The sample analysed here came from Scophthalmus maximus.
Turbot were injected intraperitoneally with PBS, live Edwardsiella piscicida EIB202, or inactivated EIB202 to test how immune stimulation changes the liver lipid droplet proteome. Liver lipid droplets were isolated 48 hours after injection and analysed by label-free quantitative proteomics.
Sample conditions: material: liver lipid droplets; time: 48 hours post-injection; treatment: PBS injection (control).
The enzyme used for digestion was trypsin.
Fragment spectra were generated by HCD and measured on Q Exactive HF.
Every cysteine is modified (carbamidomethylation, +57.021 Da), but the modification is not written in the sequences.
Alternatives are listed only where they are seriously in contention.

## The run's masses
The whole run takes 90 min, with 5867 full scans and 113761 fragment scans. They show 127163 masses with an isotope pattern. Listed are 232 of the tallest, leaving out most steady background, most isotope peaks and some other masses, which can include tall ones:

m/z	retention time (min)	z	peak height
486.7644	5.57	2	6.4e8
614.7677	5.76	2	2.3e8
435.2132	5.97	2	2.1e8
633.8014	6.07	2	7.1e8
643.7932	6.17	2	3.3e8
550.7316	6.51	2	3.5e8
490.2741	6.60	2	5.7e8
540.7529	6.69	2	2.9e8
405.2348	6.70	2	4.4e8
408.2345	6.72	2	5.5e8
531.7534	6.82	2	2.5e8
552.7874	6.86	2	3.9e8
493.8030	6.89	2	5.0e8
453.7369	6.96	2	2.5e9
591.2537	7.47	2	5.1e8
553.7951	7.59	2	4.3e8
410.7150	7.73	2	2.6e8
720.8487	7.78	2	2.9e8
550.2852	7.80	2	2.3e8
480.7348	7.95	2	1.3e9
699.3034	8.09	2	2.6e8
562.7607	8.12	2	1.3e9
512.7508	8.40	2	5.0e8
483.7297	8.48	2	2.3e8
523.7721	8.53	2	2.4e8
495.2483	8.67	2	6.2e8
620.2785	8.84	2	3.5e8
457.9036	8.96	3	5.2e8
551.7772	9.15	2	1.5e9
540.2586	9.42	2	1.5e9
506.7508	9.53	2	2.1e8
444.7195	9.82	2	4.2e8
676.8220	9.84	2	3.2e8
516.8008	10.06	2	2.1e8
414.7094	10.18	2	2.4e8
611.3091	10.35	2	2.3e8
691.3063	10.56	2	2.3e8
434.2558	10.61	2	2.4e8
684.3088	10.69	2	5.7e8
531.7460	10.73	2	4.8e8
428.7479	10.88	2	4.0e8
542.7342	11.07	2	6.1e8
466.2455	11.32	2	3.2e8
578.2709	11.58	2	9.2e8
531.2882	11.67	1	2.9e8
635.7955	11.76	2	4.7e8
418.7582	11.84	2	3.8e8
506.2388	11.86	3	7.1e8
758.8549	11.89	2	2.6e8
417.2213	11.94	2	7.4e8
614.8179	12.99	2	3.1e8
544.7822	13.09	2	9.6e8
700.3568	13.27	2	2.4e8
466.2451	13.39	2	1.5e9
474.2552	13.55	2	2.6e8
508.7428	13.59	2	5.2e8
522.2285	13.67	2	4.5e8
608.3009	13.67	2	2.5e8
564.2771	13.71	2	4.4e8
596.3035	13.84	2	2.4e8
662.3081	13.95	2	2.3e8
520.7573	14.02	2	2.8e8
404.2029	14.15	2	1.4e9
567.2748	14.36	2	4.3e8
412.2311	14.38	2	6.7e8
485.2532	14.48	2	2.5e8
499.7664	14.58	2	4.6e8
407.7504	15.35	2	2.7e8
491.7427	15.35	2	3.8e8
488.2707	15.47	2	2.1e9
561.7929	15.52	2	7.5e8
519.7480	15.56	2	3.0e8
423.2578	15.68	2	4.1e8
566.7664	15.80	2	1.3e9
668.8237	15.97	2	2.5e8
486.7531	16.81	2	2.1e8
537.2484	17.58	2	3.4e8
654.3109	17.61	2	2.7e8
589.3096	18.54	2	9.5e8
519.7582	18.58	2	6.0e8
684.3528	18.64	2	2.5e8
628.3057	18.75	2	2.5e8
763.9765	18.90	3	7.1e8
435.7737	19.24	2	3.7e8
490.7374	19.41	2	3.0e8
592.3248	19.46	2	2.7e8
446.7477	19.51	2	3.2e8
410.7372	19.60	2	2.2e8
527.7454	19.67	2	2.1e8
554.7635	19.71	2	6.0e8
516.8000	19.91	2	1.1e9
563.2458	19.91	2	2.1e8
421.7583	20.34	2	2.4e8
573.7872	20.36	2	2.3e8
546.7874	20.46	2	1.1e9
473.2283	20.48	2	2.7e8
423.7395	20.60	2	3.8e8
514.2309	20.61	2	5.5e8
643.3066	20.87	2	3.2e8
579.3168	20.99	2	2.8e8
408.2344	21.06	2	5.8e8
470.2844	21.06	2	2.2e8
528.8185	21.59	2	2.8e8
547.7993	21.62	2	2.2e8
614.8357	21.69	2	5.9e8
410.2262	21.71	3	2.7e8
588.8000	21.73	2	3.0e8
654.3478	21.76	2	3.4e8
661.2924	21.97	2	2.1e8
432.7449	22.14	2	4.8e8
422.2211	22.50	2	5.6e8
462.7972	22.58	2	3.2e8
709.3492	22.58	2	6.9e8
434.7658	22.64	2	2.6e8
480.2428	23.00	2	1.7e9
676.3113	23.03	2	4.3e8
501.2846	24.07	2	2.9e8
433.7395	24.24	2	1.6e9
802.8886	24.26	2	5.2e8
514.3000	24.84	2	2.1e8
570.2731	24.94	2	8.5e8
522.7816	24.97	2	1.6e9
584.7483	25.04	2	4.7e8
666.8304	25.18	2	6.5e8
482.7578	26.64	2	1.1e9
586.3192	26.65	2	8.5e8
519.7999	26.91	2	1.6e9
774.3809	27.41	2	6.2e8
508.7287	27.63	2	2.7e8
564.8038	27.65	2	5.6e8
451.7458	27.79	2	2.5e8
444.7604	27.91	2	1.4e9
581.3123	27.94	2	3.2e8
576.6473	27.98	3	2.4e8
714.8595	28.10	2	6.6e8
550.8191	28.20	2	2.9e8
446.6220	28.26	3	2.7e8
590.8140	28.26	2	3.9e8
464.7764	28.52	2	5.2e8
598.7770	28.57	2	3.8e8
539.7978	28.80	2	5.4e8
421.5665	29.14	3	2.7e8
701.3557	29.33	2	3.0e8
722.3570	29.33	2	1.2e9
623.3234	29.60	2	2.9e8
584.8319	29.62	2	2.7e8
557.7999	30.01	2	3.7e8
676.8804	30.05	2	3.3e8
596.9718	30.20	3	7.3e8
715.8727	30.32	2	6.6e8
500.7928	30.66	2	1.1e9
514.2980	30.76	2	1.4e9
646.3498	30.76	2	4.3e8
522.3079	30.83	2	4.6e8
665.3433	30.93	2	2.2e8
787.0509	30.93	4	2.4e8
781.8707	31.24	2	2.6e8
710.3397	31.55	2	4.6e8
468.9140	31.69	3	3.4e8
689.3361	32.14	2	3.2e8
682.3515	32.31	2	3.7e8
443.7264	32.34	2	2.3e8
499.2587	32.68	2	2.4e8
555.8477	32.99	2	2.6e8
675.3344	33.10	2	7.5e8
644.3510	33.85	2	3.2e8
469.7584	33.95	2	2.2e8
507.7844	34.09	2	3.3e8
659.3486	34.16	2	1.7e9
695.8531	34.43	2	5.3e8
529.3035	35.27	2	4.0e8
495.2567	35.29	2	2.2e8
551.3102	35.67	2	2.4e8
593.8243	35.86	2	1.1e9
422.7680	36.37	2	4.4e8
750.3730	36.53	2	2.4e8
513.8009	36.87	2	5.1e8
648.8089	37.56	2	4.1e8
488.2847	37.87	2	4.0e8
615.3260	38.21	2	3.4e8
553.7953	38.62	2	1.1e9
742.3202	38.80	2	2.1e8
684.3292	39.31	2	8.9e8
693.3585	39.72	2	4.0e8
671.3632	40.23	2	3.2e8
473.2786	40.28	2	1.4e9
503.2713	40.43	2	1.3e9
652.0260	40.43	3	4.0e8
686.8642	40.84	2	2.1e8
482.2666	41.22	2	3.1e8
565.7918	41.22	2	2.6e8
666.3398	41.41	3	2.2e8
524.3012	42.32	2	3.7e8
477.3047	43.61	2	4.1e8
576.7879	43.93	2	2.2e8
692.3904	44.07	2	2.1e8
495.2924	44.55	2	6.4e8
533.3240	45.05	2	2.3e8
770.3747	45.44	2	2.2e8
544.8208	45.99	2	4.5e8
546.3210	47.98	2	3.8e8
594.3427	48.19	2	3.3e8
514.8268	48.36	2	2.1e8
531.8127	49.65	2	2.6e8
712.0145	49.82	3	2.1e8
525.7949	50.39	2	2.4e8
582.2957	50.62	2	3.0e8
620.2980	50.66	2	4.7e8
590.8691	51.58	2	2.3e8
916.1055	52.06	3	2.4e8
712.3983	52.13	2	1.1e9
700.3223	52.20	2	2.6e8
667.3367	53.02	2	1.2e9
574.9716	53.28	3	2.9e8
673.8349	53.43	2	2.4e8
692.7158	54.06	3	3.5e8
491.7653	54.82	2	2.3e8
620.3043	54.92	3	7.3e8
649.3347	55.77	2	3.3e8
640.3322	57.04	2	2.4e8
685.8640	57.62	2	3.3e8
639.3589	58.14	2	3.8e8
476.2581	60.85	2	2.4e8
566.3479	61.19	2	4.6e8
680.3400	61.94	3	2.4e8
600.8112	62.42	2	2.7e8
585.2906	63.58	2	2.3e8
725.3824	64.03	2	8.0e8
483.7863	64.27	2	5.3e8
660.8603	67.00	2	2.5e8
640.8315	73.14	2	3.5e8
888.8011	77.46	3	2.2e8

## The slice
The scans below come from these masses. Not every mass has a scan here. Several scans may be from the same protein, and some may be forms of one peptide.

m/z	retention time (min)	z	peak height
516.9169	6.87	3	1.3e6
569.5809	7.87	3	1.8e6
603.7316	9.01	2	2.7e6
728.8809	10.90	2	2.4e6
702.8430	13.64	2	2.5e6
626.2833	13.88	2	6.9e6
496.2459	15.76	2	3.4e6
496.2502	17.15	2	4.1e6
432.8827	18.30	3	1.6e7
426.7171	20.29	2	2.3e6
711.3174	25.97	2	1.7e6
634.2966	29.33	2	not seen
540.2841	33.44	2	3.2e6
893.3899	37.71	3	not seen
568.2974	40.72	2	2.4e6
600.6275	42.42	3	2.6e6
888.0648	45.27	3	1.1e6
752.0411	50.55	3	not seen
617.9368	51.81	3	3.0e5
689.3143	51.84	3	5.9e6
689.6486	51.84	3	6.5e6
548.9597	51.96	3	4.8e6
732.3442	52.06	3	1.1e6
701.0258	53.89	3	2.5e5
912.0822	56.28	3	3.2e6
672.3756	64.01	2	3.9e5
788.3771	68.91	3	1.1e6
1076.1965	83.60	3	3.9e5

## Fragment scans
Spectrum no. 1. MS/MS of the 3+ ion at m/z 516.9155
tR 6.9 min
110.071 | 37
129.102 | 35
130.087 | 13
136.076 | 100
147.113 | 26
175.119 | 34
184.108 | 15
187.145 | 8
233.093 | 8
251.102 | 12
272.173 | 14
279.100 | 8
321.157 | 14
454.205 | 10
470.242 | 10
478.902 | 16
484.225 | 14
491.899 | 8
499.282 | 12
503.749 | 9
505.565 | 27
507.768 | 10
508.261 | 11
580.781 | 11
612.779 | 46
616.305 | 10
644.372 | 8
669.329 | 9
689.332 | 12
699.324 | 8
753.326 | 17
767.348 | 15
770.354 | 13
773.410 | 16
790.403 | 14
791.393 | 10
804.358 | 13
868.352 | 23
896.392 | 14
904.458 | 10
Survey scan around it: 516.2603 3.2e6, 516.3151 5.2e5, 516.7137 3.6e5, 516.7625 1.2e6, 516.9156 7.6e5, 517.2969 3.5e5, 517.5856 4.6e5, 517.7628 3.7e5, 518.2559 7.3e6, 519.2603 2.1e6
Annotation:
mz,ion
110.07,imm(H)
175.12,y1
184.11,a2
454.21,y8++
470.24,y4
478.90,y13+++
503.75,y9++
580.78,y11-CH4SO++
612.78,y11++
669.33,y12++
699.32,y6
753.33,y7-NH3
770.35,y7
Peptide: NPLAM[+15.9949]VHANDGTHR
Est. probability: 0.99
From: SRCR domain-containing protein (F2P81_003859, A0A6A4TPM0)

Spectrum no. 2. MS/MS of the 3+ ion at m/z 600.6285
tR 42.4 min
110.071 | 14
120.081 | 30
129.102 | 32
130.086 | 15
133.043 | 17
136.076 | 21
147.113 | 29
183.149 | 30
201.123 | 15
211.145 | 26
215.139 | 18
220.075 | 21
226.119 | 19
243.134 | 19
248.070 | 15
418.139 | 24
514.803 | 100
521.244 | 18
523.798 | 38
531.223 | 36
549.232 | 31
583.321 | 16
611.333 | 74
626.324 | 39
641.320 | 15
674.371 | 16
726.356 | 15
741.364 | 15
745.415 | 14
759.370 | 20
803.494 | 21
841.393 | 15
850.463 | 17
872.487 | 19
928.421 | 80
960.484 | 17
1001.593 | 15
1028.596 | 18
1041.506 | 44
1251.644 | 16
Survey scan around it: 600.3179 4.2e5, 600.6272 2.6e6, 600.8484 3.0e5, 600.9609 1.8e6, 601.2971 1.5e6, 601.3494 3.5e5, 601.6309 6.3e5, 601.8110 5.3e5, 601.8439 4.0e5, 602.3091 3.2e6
Annotation:
mz,ion
110.07,imm(H)
129.10,y1-H2O
130.09,y1-NH3
133.04,a1
147.11,y1
183.15,int. IP-CO
201.12,int. LS
211.15,int. IP
215.14,int. TI
220.08,a2
248.07,b2
418.14,b4-H2O
531.22,b5-H2O
549.23,b5
611.33,y5
626.32,y11++
726.36,y6
741.36,b7-H2O
759.37,b7
841.39,y7
928.42,y8
1041.51,y9
1251.64,y11
Peptide: CSSTIPLLSDDPHMVK
Est. probability: 0.99
From: SRCR domain-containing protein (F2P81_003859, A0A6A4TPM0)

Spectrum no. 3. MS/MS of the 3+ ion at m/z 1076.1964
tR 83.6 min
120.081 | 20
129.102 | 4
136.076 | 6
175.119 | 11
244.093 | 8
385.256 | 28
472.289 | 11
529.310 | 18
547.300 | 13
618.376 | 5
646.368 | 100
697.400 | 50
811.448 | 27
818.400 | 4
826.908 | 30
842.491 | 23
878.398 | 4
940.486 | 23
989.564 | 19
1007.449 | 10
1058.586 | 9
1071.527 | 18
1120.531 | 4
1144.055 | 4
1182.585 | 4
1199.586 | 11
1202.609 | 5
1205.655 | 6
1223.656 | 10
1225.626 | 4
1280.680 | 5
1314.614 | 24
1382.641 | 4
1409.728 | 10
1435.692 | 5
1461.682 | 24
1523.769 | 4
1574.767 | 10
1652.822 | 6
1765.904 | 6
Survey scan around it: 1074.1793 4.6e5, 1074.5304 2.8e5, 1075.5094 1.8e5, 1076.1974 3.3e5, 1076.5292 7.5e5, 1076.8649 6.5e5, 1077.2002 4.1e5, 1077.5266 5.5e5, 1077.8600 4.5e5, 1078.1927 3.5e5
Annotation: none made
Peptide: no peptide assigned

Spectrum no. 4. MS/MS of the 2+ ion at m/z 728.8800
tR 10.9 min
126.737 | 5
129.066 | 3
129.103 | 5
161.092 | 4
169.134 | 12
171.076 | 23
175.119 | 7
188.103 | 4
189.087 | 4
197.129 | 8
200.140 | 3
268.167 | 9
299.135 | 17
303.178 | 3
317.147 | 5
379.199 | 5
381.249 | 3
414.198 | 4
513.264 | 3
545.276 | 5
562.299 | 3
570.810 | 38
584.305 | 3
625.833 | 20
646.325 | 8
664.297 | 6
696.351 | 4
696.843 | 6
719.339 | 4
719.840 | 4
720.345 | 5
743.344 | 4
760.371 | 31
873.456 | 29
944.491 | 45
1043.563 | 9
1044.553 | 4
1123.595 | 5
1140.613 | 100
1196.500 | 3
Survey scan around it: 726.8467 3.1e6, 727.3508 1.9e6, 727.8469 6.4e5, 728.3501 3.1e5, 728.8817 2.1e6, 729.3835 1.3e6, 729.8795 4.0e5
Annotation:
mz,ion
161.09,a2
169.13,int. PV-CO
171.08,b2-H2O
175.12,y1
189.09,b2
197.13,int. PV
268.17,int. PVA
299.14,b3-H2O
303.18,y2
317.15,b3
381.25,int. PVAL
414.20,b4
513.26,b5
545.28,y4
562.30,y10-NH3++
570.81,y10++
584.31,b6
625.83,y11-H2O++
646.33,y5
743.34,y6-NH3
760.37,y6
873.46,y7
944.49,y8
1043.56,y9
1123.60,y10-NH3
1140.61,y10
Peptide: STQPVALNTNQQR
Est. probability: 0.99
From: Cadherin-1 (SMAX5B_009768, A0A2U9BWA5)

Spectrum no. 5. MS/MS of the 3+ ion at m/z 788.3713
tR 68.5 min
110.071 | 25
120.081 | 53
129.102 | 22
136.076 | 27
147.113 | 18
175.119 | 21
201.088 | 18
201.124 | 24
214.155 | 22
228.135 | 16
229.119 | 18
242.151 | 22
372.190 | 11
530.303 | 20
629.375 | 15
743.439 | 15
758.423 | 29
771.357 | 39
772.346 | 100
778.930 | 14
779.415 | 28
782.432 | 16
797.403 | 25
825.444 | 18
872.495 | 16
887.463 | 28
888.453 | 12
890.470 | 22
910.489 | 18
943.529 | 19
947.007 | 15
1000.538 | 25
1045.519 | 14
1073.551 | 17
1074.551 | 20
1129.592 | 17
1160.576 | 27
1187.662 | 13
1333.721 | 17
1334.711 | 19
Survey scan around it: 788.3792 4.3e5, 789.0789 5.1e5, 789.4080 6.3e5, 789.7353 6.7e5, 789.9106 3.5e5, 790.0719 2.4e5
Annotation:
mz,ion
175.12,y1
228.14,b2
530.30,y5
629.38,y6
758.42,y7
887.46,y8
1000.54,y9
1160.58,y10
Peptide: VQSDSDGCLQLCLEEVANGLR
Est. probability: 0.90
From: SRCR domain-containing protein (F2P81_003859, A0A6A4TPM0)

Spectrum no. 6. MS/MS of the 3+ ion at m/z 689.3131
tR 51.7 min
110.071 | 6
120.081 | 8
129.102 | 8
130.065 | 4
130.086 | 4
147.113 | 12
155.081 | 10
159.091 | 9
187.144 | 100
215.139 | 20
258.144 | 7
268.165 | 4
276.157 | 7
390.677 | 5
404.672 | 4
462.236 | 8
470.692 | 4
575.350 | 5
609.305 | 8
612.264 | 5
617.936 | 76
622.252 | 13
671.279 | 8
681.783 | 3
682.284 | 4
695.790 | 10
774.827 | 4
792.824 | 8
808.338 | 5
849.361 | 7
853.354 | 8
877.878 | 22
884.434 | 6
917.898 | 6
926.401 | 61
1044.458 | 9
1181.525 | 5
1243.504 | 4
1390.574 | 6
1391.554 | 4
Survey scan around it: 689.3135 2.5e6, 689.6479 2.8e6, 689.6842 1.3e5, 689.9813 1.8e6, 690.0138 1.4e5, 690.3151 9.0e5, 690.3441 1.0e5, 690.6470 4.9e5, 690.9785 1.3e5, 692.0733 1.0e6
Annotation:
mz,ion
110.07,imm(H)
120.08,imm(F)
129.10,y1-H2O
130.09,y1-NH3
147.11,y1
155.08,int. PG
159.09,imm(W)
187.14,a2
215.14,b2
258.14,y2-H2O
268.17,int. IPG
276.16,y2
462.24,y3
609.31,y4
617.94,y14+++
671.28,int. PGLCQD
792.82,y11++
849.36,y12++
877.88,y13++
884.43,y6
917.90,y14-NH3++
926.40,y14++
1044.46,y7
1181.53,y8
Peptide: TIPGLCQDHCFQFWEK
Est. probability: 0.99
From: SRCR domain-containing protein (F2P81_003859, A0A6A4TPM0)

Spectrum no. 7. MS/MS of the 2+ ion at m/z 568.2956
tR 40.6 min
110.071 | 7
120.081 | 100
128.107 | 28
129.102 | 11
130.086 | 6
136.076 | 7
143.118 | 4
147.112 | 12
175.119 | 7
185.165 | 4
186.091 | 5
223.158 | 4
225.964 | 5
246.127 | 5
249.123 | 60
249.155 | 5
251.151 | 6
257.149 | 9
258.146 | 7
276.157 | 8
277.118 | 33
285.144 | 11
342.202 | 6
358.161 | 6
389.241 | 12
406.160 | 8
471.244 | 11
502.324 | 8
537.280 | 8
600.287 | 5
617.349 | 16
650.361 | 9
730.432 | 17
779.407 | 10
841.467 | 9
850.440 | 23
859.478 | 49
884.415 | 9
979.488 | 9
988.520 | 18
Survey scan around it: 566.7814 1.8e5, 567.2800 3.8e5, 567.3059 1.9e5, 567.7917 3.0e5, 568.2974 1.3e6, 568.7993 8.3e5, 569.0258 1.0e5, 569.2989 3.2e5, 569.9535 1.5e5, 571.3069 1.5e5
Annotation:
mz,ion
120.08,imm(F)
129.10,y1-H2O
130.09,y1-NH3
147.11,y1
249.12,a2
258.15,y2-H2O
276.16,y2
277.12,b2
342.20,int. IDI
358.16,int. EID
389.24,y3
406.16,b3
471.24,int. EIDI
502.32,y4
617.35,y5
730.43,y6
841.47,y7-H2O
859.48,y7
988.52,y8
Peptide: FEEIDIIEK
Est. probability: 0.99
From: SRCR domain-containing protein (F2P81_003859, A0A6A4TPM0)

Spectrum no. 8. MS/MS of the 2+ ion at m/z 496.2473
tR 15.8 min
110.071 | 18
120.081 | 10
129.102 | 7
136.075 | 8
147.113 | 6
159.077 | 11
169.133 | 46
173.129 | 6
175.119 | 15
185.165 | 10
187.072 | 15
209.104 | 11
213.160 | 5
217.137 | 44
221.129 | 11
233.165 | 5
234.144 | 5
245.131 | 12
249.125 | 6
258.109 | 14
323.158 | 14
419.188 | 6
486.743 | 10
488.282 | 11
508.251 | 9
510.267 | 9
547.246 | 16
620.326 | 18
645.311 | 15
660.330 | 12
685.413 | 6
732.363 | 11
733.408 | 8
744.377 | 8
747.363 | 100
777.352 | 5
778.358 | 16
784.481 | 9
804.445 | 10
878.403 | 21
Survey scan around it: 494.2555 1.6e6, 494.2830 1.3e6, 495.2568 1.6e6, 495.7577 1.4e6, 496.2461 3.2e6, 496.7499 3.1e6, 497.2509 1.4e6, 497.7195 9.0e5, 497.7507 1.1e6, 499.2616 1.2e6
Annotation:
mz,ion
175.12,y1
217.14,a2
245.13,b2
419.19,y3
547.25,y4
660.33,y5
747.36,y6
878.40,y7
Peptide: LMSLQEDR
Est. probability: 0.99
From: SRCR domain-containing protein (F2P81_003859, A0A6A4TPM0)
Likely interfering peptide: GEALSALDSK (2+), giving y1 147.11, b2 187.07, y2 234.14, b3 258.11, y6 620.33, y7 733.41, y8 804.45

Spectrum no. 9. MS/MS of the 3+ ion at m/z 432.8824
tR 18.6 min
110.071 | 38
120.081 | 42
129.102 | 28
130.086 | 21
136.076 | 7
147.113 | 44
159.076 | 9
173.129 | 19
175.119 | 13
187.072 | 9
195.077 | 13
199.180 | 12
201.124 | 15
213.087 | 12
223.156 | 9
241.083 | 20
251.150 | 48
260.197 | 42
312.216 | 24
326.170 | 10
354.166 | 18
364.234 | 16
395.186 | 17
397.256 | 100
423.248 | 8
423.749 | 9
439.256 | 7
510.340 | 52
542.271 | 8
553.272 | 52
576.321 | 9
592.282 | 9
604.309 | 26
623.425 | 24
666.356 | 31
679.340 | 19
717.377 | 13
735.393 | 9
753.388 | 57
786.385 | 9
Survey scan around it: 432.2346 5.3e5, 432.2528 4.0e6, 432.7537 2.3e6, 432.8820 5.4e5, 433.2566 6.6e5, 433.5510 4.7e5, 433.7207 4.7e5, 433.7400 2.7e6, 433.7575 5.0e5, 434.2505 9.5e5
Annotation:
mz,ion
110.07,imm(H)
120.08,imm(F)
175.12,y1
395.19,y10+++
542.27,y4
592.28,y10++
786.39,y6
Peptide: IPADNPFTHER
Est. probability: 0.90
From: SRCR domain-containing protein (F2P81_003859, A0A6A4TPM0)

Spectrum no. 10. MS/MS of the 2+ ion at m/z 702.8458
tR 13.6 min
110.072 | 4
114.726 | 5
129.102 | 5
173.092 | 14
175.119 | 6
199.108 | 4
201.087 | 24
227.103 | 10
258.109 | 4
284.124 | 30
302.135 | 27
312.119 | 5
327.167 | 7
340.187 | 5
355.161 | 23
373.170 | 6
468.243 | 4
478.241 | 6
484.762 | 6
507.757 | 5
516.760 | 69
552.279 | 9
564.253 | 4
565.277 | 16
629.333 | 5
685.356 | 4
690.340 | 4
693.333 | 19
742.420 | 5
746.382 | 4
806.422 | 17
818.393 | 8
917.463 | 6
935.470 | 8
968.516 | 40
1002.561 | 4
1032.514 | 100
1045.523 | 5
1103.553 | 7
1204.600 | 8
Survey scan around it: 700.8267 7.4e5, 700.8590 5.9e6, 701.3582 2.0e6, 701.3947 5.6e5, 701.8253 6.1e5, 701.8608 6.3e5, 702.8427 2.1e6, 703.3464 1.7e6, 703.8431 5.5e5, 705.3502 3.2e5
Annotation:
mz,ion
173.09,a2
175.12,y1
199.11,int. PE-CO
201.09,b2
227.10,int. PE
284.12,b3-H2O
302.14,b3
340.19,int. PEL
355.16,b4-H2O
373.17,b4
468.24,int. PELQ
478.24,y4
484.76,y9-CH4SO++
507.76,y9-H2O++
516.76,y9++
552.28,y10++
565.28,y5
629.33,y6-CH4SO
693.33,y6
742.42,y7-CH4SO
806.42,y7
935.47,y8
968.52,y9-CH4SO
1032.51,y9
1103.55,y10
1204.60,y11
Peptide: AETAPELQSGM[+15.9949]VR
Est. probability: 0.99
From: SRCR domain-containing protein (F2P81_003859, A0A6A4TPM0)

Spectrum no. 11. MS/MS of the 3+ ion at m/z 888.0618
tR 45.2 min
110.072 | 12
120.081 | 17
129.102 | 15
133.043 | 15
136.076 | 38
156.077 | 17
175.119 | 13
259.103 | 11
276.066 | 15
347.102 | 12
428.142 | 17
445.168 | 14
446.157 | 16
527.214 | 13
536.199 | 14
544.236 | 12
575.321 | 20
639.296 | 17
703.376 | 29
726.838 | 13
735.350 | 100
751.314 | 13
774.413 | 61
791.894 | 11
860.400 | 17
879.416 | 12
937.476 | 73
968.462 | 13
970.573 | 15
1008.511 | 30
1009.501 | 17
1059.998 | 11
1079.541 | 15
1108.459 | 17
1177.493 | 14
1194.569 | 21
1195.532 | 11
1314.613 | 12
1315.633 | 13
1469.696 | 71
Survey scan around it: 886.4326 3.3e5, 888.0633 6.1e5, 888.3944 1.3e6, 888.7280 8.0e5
Annotation:
mz,ion
110.07,imm(H)
133.04,imm(C(cam))
136.08,imm(Y)
175.12,y1
347.10,int. CDA
575.32,y5
703.38,y6
774.41,y7
937.48,y8
1008.51,y9
1079.54,y10
1108.46,b9
1194.57,y11
Peptide: SEM[+15.9949]EMAHLYSLCDAAYAQTEVAR
Est. probability: 0.45
Lower-ranked matches: SEMEM[+15.9949]AHLYSLCDAAYAQTEVAR, 0.45
From: Mitochondrial import receptor subunit TOM70 (SMAX5B_007839, A0A2U9C938)

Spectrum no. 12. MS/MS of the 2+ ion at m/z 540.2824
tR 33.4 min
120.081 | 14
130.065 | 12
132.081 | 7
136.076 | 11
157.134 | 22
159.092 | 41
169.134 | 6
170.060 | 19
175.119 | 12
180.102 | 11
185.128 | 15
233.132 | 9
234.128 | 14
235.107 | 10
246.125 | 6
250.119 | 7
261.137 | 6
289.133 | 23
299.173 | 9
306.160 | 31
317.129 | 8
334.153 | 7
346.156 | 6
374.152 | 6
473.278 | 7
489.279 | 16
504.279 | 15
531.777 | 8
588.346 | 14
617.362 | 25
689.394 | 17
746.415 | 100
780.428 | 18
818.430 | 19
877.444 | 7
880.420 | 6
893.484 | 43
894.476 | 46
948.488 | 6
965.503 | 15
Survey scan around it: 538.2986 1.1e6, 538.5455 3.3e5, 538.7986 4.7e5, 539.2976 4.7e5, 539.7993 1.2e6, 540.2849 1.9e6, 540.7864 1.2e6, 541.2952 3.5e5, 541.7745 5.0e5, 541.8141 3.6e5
Annotation:
mz,ion
120.08,imm(F)
159.09,imm(W)
175.12,y1
306.16,a2
334.15,b2
489.28,y4
531.78,precursor-NH3++
588.35,y5
689.39,y6
746.42,y7
893.48,y8
Peptide: WFGTVVNTR
Est. probability: 0.90
From: Cadherin-1 (SMAX5B_009768, A0A2U9BWA5)
Likely interfering peptide: LANYLETVR (2+), giving b2 185.13, b3 299.17, y4 504.28, y5 617.36, y6 780.43, y8 965.50

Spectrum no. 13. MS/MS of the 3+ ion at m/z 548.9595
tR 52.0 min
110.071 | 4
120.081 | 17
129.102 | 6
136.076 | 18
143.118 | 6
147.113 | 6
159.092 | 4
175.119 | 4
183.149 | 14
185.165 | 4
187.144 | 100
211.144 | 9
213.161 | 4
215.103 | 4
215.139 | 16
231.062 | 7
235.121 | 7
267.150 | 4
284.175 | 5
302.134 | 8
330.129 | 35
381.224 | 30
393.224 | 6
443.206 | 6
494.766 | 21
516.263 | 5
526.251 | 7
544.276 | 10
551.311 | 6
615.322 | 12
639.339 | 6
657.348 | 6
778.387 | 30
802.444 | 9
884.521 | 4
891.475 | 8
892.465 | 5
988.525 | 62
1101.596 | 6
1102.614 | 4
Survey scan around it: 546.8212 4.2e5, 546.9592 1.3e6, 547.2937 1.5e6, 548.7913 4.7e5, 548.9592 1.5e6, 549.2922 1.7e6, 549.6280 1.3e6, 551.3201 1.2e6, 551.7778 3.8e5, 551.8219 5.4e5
Annotation:
mz,ion
110.07,imm(H)
129.10,y1-H2O
136.08,imm(Y)
147.11,y1
183.15,int. LP-CO
185.17,int. VL-CO
187.14,a2
211.14,int. LP
213.16,int. VL
215.10,int. DV
215.14,b2
231.06,int. DD
235.12,int. PH
267.15,y2-NH3
284.18,y2
330.13,int. DDV
381.22,y3
494.77,y8++
526.25,b5-H2O
551.31,y9++
615.32,y5
639.34,b6-H2O
657.35,b6
778.39,y6
891.48,y7
988.53,y8
1101.60,b10
Peptide: TLDDVLPIYAYPHK
Est. probability: 0.99
From: SRCR domain-containing protein (F2P81_003859, A0A6A4TPM0)

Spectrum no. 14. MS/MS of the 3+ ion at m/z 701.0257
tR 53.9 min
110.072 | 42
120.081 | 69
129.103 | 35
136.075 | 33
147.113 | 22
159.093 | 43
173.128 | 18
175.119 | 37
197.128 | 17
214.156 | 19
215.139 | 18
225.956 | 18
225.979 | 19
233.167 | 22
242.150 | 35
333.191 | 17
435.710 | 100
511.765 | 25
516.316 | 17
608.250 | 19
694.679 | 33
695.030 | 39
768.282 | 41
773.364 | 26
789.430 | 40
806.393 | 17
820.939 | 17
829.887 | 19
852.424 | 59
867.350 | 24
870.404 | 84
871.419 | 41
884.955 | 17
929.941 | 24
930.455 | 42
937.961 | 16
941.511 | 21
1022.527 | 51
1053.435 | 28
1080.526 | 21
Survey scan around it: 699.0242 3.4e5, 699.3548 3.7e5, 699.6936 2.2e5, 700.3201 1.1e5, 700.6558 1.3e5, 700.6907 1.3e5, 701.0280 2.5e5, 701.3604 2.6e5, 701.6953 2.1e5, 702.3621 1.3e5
Annotation: none made
Peptide: no reliable match

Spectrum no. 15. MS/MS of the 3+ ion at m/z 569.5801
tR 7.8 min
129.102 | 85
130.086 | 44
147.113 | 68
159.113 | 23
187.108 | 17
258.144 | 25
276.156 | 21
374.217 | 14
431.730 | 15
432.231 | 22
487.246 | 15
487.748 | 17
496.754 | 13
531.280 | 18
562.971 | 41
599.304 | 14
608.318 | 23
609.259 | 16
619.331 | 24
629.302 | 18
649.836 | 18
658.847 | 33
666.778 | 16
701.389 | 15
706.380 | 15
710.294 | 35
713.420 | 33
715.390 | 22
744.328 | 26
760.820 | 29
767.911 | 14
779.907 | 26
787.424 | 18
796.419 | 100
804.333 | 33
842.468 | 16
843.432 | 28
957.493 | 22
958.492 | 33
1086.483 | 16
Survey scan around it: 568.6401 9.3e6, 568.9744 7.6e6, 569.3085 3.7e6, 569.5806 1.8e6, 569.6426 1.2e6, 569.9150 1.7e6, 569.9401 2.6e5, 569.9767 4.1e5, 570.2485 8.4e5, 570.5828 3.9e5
Annotation:
mz,ion
159.11,a2
187.11,b2
609.26,y10++
629.30,y5
666.78,y11++
710.29,y12++
744.33,y6
760.82,y13++
804.33,y14++
1086.48,y9
Peptide: VSTSDMNEVDHTSER
Est. probability: 0.99
From: SRCR domain-containing protein (F2P81_003859, A0A6A4TPM0)

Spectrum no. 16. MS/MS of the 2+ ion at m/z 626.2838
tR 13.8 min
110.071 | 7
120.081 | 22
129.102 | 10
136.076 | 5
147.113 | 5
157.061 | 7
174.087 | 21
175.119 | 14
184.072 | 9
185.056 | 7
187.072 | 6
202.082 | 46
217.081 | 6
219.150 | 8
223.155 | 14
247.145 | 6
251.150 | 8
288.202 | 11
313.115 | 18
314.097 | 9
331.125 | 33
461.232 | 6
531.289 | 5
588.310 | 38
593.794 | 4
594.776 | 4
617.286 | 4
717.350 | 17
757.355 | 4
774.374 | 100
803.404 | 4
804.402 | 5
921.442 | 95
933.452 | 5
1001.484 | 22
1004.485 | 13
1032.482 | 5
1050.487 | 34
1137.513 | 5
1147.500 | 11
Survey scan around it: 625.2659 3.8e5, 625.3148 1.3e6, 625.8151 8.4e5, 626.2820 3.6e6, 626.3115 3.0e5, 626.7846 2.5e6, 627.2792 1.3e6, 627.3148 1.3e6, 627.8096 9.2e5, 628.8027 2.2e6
Annotation:
mz,ion
120.08,imm(F)
174.09,a2
175.12,y1
184.07,b2-H2O
185.06,b2-NH3
187.07,int. GE
202.08,b2
217.08,int. SE
288.20,y2
313.12,b3-H2O
314.10,b3-NH3
331.13,b3
531.29,y4
588.31,y5
717.35,y6
774.37,y7
921.44,y8
1032.48,y9-H2O
1050.49,y9
1137.51,y10
Peptide: NSEFGEGNELR
Est. probability: 0.99
From: SRCR domain-containing protein (F2P81_003859, A0A6A4TPM0)

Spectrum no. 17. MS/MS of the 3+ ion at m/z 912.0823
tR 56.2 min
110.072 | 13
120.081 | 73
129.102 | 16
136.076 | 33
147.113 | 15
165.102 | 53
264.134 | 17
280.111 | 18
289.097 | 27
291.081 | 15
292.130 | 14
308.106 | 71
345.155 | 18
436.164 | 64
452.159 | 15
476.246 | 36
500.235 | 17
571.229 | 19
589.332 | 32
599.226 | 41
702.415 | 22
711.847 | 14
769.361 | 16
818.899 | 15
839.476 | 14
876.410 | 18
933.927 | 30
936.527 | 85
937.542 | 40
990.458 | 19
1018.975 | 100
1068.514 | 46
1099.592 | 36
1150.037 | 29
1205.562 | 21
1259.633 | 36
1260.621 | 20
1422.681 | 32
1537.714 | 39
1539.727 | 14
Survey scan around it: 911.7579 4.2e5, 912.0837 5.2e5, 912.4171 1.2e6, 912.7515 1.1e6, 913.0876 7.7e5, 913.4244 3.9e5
Annotation:
mz,ion
110.07,imm(H)
120.08,imm(F)
129.10,y1-H2O
136.08,imm(Y)
147.11,y1
264.13,int. QY-CO
280.11,a2
289.10,int. CQ
292.13,int. QY
308.11,b2
436.16,b3
452.16,int. CQY
476.25,y4
589.33,y5
599.23,b4
702.42,y6
711.85,y11++
769.36,y12++
818.90,y13++
839.48,y7
876.41,y14++
933.93,y15++
936.53,y8
990.46,y16++
1018.98,y17++
1068.51,y18++
1099.59,y9
1150.04,y19++
1205.56,y20-NH3++
1259.63,y10
1422.68,y11
1537.71,y12
Peptide: FCQYVGLDDVDYCYPHLLSNQK
Est. probability: 0.99
From: SRCR domain-containing protein (F2P81_003859, A0A6A4TPM0)

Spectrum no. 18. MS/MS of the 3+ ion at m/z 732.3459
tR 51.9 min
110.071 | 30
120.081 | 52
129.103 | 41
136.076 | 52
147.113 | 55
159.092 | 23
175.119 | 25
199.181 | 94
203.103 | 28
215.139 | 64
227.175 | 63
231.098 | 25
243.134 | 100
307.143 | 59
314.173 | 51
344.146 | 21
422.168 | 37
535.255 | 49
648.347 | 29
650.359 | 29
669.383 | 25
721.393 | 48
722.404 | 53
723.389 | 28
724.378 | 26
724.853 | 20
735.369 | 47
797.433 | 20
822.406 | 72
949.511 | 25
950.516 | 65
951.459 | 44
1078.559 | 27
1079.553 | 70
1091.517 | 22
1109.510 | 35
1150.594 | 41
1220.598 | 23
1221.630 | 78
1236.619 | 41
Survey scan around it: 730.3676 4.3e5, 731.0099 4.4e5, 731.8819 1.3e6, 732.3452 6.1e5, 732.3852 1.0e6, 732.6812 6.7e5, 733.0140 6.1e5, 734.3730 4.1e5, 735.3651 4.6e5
Annotation:
mz,ion
129.10,y1-H2O
147.11,y1
199.18,a2
227.18,b2
307.14,y2
344.15,int. LDD
422.17,y3
535.26,y4
648.35,y5
669.38,b6
735.37,y6
797.43,b7
822.41,y7
951.46,y8
1091.52,y10-H2O
1109.51,y10
Peptide: ILLDDVQCEGTESSLLDCK
Est. probability: 0.99
From: SRCR domain-containing protein (F2P81_003859, A0A6A4TPM0)
Likely interfering peptide: LEAAEDIAFQLSR (2+), giving y1 175.12, b2 243.13, b3 314.17, y5 650.36, y8 949.51, y9 1078.56

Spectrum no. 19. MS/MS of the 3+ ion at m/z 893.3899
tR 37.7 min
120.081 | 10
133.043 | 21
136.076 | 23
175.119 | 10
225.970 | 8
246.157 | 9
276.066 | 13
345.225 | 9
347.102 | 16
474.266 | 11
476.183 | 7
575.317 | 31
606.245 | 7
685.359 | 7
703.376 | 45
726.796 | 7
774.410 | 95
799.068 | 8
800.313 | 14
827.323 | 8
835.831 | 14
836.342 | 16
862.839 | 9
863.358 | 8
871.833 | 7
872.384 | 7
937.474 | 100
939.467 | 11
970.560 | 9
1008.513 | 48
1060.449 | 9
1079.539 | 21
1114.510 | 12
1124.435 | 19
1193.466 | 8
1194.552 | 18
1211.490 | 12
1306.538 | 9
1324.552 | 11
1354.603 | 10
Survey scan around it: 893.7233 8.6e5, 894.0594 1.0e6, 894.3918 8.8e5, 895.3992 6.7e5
Annotation:
mz,ion
133.04,imm(C(cam))
136.08,imm(Y)
175.12,y1
246.16,y2
276.07,int. CD
345.23,y3
347.10,int. CDA
474.27,y4
476.18,int. SLCD
575.32,y5
606.25,b10++
685.36,y6-H2O
703.38,y6
774.41,y7
800.31,b13++
835.83,b14++
937.47,y8
1008.51,y9
1060.45,b9-CH4SO
1079.54,y10
1124.44,b9
1193.47,b10-H2O
1211.49,b10
1306.54,b11-H2O
1324.55,b11
1354.60,y12
Peptide: SEM[+15.9949]EM[+15.9949]AHLYSLCDAAYAQTEVAR
Est. probability: 0.99
From: Mitochondrial import receptor subunit TOM70 (SMAX5B_007839, A0A2U9C938)

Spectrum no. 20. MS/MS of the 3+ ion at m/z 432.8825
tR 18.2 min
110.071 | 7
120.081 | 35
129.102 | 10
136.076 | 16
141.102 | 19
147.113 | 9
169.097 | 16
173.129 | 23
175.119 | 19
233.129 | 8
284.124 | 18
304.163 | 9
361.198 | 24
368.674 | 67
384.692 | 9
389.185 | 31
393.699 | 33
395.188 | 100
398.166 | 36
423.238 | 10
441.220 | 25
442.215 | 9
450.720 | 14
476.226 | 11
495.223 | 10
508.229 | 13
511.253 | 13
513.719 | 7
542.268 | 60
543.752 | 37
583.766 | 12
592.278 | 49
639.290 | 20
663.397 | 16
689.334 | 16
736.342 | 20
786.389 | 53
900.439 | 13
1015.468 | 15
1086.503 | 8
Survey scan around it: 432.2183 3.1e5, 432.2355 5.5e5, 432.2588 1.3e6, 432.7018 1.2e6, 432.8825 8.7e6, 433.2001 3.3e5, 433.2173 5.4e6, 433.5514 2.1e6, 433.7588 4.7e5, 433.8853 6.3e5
Same precursor as scan 9 and at about the same time. The peaks in common include that scan's y1, y4, y6, y10++ and y10+++.
Annotation:
mz,ion
110.07,imm(H)
120.08,imm(F)
141.10,int. PA-CO
169.10,int. PA
175.12,y1
284.12,int. PAD
304.16,y2
384.69,y6-H2O++
393.70,y6++
395.19,y10+++
398.17,int. PADN
441.22,y3
450.72,y7++
495.22,int. PADNP
508.23,y8++
511.25,b5
542.27,y4
543.75,y9++
583.77,y10-NH3++
592.28,y10++
689.33,y5
786.39,y6
900.44,y7
1015.47,y8
1086.50,y9
Peptide: IPADNPFTHER
Est. probability: 0.99
From: SRCR domain-containing protein (F2P81_003859, A0A6A4TPM0)

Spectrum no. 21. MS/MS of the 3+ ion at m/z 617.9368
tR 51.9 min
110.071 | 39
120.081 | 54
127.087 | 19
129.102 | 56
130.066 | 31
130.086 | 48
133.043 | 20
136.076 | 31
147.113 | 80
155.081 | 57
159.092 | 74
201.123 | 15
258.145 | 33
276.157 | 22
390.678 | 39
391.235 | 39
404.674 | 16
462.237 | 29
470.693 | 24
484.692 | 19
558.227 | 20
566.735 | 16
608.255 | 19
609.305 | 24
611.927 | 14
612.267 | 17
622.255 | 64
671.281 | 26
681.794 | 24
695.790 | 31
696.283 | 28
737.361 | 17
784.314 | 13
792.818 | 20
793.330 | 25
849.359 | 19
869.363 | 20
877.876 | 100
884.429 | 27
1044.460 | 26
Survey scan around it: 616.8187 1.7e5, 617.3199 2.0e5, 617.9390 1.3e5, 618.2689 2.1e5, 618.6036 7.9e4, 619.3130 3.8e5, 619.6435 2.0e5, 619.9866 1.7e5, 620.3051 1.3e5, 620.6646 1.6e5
Against scan 6, the neutral mass is about 214.13 Da lighter. Shared peaks include that scan's y2, y3, y4, y6, y7, y11++, y12++ and y13++.
Annotation:
mz,ion
110.07,imm(H)
120.08,imm(F)
127.09,a2
129.10,y1-H2O
130.07,y2-NH3++
130.09,y1-NH3
133.04,imm(C(cam))
147.11,y1
155.08,b2
159.09,imm(W)
258.15,y2-H2O
276.16,y2
404.67,b7++
462.24,y3
484.69,b8++
558.23,b9++
609.31,y4
611.93,precursor-H2O+++
612.27,precursor-NH3+++
622.26,b10++
671.28,b6
695.79,b11++
737.36,y5
784.31,y11-NH3++
792.82,y11++
849.36,y12++
869.36,y13-NH3++
877.88,y13++
884.43,y6
1044.46,y7
Peptide: PGLCQDHCFQFWEK
Est. probability: 0.99
From: SRCR domain-containing protein (F2P81_003859, A0A6A4TPM0)

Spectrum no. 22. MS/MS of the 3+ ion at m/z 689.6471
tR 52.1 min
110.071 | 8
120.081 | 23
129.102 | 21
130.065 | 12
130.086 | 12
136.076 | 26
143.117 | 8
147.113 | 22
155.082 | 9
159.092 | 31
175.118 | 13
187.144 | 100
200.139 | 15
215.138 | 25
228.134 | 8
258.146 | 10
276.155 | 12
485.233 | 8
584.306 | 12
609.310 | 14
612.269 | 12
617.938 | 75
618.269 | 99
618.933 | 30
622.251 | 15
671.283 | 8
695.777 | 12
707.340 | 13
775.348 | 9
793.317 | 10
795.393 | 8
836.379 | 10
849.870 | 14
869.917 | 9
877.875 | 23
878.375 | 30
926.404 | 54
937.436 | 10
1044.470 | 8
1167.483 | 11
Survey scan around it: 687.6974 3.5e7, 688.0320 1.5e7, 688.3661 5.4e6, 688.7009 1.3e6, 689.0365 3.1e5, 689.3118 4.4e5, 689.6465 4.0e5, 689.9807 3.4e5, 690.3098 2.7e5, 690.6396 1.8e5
Annotation:
mz,ion
110.07,imm(H)
120.08,imm(F)
129.10,y1-H2O
130.09,y1-NH3
147.11,y1
155.08,int. PG
159.09,imm(W)
187.14,a2
215.14,b2
258.15,y2-H2O
276.16,y2
609.31,y4
617.94,y14+++
618.27,y14+++ iso1
671.28,int. PGLCQD
877.88,y13++
878.38,y13++ iso1
926.40,y14++
1044.47,y7
Peptide: TIPGLCQDHCFQFWEK via the M+1 peak
Est. probability: 0.90
From: SRCR domain-containing protein (F2P81_003859, A0A6A4TPM0)

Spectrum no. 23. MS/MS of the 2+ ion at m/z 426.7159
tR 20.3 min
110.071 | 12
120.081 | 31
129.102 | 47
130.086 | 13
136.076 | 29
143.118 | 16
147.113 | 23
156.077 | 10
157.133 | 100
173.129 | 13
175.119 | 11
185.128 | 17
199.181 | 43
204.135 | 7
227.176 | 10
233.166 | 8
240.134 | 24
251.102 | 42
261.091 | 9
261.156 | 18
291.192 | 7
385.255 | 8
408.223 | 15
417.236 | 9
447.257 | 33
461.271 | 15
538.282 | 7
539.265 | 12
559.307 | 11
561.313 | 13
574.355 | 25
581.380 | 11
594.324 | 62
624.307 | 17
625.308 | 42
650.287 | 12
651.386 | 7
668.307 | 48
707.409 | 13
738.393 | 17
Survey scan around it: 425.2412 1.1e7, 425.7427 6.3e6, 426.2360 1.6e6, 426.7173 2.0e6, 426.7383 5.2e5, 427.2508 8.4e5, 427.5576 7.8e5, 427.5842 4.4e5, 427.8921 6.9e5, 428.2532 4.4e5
Annotation:
mz,ion
120.08,imm(F)
129.10,y1-H2O
130.09,y1-NH3
147.11,y1
157.13,a2
185.13,b2
261.16,y2
408.22,y3
539.27,y4
668.31,y5
Peptide: AIEMFNK
Est. probability: 0.99
From: Mitochondrial import receptor subunit TOM70 (SMAX5B_007839, A0A2U9C938)

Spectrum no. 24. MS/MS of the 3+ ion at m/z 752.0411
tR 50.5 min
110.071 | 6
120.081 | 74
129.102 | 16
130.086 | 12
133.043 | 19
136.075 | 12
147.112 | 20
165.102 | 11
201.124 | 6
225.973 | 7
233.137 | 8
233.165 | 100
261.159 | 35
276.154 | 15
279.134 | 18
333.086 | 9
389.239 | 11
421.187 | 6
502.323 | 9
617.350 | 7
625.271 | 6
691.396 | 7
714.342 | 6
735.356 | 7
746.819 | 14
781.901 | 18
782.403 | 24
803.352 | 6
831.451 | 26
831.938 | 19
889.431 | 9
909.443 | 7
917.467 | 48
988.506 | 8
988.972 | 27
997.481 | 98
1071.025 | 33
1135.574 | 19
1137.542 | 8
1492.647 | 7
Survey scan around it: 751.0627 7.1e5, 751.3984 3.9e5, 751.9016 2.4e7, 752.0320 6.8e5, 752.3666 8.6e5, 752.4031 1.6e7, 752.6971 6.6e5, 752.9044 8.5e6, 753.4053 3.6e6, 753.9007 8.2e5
Against scan 7, the neutral mass is about 1118.52 Da heavier. The peaks in common include that scan's y1, y2, y3, y4, y5 and y8.
Annotation:
mz,ion
120.08,imm(F)
129.10,y1-H2O
130.09,y1-NH3
133.04,imm(C(cam))
147.11,y1
233.17,a2
261.16,b2
276.15,y2
333.09,int. CGD
389.24,y3
421.19,b3
502.32,y4
617.35,y5
714.34,y18+++
781.90,y13++
782.40,y13++ iso1
831.45,y14++
917.47,y16++
988.51,y8
988.97,y17-NH3++
997.48,y17++
1071.03,y18++
1135.57,y9
Peptide: IFCGDVGQNKFEEIDIIEK
Est. probability: 0.99
From: SRCR domain-containing protein (F2P81_003859, A0A6A4TPM0)

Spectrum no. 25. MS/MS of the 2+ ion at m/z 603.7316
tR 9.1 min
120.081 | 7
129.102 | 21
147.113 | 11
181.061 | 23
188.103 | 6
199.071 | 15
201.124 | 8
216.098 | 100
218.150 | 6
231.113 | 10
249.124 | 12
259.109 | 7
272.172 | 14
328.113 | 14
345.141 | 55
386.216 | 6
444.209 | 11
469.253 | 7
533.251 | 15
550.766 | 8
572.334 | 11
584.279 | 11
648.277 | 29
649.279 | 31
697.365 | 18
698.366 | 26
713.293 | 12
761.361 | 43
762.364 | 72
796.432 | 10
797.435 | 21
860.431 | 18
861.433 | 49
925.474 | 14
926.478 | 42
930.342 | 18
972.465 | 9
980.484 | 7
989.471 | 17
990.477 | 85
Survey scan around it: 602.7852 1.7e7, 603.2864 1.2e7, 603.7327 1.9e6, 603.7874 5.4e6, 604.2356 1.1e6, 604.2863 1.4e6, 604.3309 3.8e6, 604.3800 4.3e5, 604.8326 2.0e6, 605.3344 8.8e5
Annotation:
mz,ion
120.08,imm(F)
129.10,y1-H2O
147.11,y1
249.12,a2
259.11,b2-H2O
713.29,y5
930.34,y7
Peptide: EFGCCDYQK
Est. probability: 0.90
From: SRCR domain-containing protein (F2P81_003859, A0A6A4TPM0)
Likely interfering peptide: SQEVLDM[+15.9949]NPR (2+), giving b2 216.10, y2 272.17, b3 345.14, y3 386.22, b4 444.21, y4 533.25, y5 648.28, y6 761.36, y7 860.43, y8 989.47

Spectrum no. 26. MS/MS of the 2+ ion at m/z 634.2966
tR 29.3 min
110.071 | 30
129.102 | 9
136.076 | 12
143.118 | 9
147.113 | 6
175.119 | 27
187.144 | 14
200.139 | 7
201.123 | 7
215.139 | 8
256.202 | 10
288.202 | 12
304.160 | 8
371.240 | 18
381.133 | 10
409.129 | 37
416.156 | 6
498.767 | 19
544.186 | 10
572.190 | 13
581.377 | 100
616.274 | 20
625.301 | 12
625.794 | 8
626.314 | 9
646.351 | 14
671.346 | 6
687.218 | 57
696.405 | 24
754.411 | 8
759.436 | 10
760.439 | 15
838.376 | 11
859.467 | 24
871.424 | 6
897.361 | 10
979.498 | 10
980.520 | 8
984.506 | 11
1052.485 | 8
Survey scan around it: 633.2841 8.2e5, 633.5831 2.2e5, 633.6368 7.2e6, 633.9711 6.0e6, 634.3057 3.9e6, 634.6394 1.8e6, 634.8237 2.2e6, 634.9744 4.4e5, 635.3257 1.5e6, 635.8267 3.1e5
Annotation:
mz,ion
110.07,imm(H)
136.08,imm(Y)
175.12,y1
371.24,y3
381.13,a3
409.13,b3
416.16,int. HYD
498.77,y8++
572.19,b4
581.38,y5
687.22,b5
696.41,y6
859.47,y7
897.36,b7
979.50,y8-NH3
Peptide: [-17.0265]-QCHYDPLPVR
Est. probability: 0.99
From: SRCR domain-containing protein (F2P81_003859, A0A6A4TPM0)

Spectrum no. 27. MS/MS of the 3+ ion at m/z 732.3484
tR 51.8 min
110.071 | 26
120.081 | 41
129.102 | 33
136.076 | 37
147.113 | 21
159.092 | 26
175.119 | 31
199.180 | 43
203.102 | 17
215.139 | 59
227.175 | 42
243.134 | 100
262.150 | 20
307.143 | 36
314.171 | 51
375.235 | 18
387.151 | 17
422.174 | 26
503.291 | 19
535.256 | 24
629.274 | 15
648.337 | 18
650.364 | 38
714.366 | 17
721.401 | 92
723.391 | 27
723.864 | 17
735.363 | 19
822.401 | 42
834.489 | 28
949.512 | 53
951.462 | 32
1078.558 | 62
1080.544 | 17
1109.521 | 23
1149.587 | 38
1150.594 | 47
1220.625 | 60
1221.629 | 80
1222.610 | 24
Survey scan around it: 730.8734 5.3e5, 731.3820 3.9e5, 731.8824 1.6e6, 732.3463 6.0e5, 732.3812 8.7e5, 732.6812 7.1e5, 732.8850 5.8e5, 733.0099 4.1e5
Same precursor as scan 18 and at about the same time. Recurring here: that scan's y1, y2, y3, y4, y5, y6, y7 and y10.
Annotation:
mz,ion
129.10,y1-H2O
147.11,y1
199.18,a2
227.18,b2
307.14,y2
422.17,y3
535.26,y4
648.34,y5
735.36,y6
822.40,y7
1109.52,y10
Peptide: ILLDDVQCEGTESSLLDCK
Est. probability: 0.99
From: SRCR domain-containing protein (F2P81_003859, A0A6A4TPM0)
Likely interfering peptide: LEAAEDIAFQLSR (2+), giving y1 175.12, b2 243.13, y2 262.15, b3 314.17, y3 375.24, y4 503.29, b6 629.27, y5 650.36, y6 721.40, y8 949.51, y9 1078.56, y10 1149.59, y11 1220.63

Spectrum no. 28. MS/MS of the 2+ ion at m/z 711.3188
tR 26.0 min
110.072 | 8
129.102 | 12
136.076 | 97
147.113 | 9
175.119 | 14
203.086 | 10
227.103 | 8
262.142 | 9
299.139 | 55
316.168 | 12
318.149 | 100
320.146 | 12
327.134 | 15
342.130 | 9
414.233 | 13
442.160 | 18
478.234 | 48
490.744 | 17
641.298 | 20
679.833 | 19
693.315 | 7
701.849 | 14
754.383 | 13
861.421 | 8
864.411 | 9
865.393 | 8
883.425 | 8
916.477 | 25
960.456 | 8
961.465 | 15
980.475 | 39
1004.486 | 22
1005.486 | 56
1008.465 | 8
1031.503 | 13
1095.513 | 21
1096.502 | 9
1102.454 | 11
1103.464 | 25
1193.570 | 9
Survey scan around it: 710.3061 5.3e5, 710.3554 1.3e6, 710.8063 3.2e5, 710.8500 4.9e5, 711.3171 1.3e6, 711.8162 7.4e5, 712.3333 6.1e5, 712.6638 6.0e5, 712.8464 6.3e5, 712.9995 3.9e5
Annotation:
mz,ion
129.10,y1-H2O
136.08,imm(Y)
147.11,y1
227.10,int. PE
299.14,a2
327.13,b2
342.13,int. DPE
414.23,y4-CH4SO
442.16,b3
478.23,y4
490.74,y8++
641.30,y5
754.38,y6
883.43,y7
916.48,y8-CH4SO
980.48,y8
1031.50,y9-CH4SO
1095.51,y9
Peptide: YYDPELYPSM[+15.9949]K
Est. probability: 0.99
From: Coatomer subunit zeta (F2P81_014528, A0A6A4SJ82)

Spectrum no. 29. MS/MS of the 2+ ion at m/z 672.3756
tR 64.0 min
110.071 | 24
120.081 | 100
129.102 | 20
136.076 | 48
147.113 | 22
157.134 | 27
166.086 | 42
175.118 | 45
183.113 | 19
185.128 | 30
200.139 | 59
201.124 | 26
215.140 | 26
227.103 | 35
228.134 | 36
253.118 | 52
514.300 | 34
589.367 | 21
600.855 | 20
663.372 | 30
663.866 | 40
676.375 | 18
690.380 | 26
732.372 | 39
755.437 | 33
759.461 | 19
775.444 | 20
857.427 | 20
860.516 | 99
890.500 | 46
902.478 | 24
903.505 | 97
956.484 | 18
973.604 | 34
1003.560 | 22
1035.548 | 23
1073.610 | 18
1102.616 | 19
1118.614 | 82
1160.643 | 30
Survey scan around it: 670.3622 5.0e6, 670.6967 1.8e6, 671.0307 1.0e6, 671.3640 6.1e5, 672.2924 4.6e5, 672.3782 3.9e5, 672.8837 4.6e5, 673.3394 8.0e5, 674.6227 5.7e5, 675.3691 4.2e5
Annotation:
mz,ion
129.10,y1-H2O
147.11,y1
589.37,y5
663.37,precursor-H2O++
663.87,precursor-NH3++
759.46,y7
Peptide: QDLDLGLELISK
Est. probability: 0.70
Lower-ranked matches: something unlisted, 0.30
From: Mitochondrial import receptor subunit TOM70 (SMAX5B_007839, A0A2U9C938), if the peptide is right

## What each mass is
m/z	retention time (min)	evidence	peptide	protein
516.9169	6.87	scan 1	NPLAM[+15.9949]VHANDGTHR	SRCR domain-containing protein (A0A6A4TPM0)
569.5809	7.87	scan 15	VSTSDMNEVDHTSER	SRCR domain-containing protein (A0A6A4TPM0)
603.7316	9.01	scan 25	EFGCCDYQK	SRCR domain-containing protein (A0A6A4TPM0)
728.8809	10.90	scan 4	STQPVALNTNQQR	Cadherin-1 (A0A2U9BWA5)
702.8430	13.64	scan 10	AETAPELQSGM[+15.9949]VR	SRCR domain-containing protein (A0A6A4TPM0)
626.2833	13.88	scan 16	NSEFGEGNELR	SRCR domain-containing protein (A0A6A4TPM0)
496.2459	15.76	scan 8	LMSLQEDR	SRCR domain-containing protein (A0A6A4TPM0)
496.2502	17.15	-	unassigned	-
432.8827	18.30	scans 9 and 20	IPADNPFTHER	SRCR domain-containing protein (A0A6A4TPM0)
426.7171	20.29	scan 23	AIEMFNK	Mitochondrial import receptor subunit TOM70 (A0A2U9C938)
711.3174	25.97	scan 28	YYDPELYPSM[+15.9949]K	Coatomer subunit zeta (A0A6A4SJ82)
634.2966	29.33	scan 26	[-17.0265]-QCHYDPLPVR	SRCR domain-containing protein (A0A6A4TPM0)
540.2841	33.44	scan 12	WFGTVVNTR	Cadherin-1 (A0A2U9BWA5)
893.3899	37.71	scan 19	SEM[+15.9949]EM[+15.9949]AHLYSLCDAAYAQTEVAR	Mitochondrial import receptor subunit TOM70 (A0A2U9C938)
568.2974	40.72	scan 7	FEEIDIIEK	SRCR domain-containing protein (A0A6A4TPM0)
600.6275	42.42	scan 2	CSSTIPLLSDDPHMVK	SRCR domain-containing protein (A0A6A4TPM0)
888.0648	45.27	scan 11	SEM[+15.9949]EMAHLYSLCDAAYAQTEVAR (site uncertain)	Mitochondrial import receptor subunit TOM70 (A0A2U9C938)
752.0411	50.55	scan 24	IFCGDVGQNKFEEIDIIEK	SRCR domain-containing protein (A0A6A4TPM0)
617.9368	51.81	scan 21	PGLCQDHCFQFWEK	SRCR domain-containing protein (A0A6A4TPM0)
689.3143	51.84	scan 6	TIPGLCQDHCFQFWEK	SRCR domain-containing protein (A0A6A4TPM0)
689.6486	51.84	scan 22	TIPGLCQDHCFQFWEK via the M+1 peak	SRCR domain-containing protein (A0A6A4TPM0)
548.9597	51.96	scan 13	TLDDVLPIYAYPHK	SRCR domain-containing protein (A0A6A4TPM0)
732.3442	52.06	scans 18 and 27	ILLDDVQCEGTESSLLDCK	SRCR domain-containing protein (A0A6A4TPM0)
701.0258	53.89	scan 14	unassigned	-
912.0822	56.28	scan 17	FCQYVGLDDVDYCYPHLLSNQK	SRCR domain-containing protein (A0A6A4TPM0)
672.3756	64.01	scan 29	QDLDLGLELISK (uncertain)	Mitochondrial import receptor subunit TOM70 (A0A2U9C938), if the peptide is right
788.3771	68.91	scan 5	VQSDSDGCLQLCLEEVANGLR	SRCR domain-containing protein (A0A6A4TPM0)
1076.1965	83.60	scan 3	unassigned	-

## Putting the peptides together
- Scans 1, 2, 5, 6, 7, 8, 9, 10, 13, 15, 16, 17, 18, 20, 21, 22, 24, 25, 26 and 27: 17 peptides of SRCR domain-containing protein (F2P81_003859, A0A6A4TPM0). These scans cover residues 115-123, 177-208, 216-237, 245-279, 358-372, 443-453, 486-504, 528-541, 574-581, 654-663, 742-754 and 807-836 of its 864 residues.
- Scans 4 and 12: 2 peptides of Cadherin-1 (SMAX5B_009768, A0A2U9BWA5). These scans cover residues 801-809 and 896-908 of its 973 residues.
- Scans 11, 19 and 23: 2 peptides of Mitochondrial import receptor subunit TOM70 (SMAX5B_007839, A0A2U9C938). These scans cover residues 534-540 and 547-569 of its 578 residues. Scan 29 may belong here too.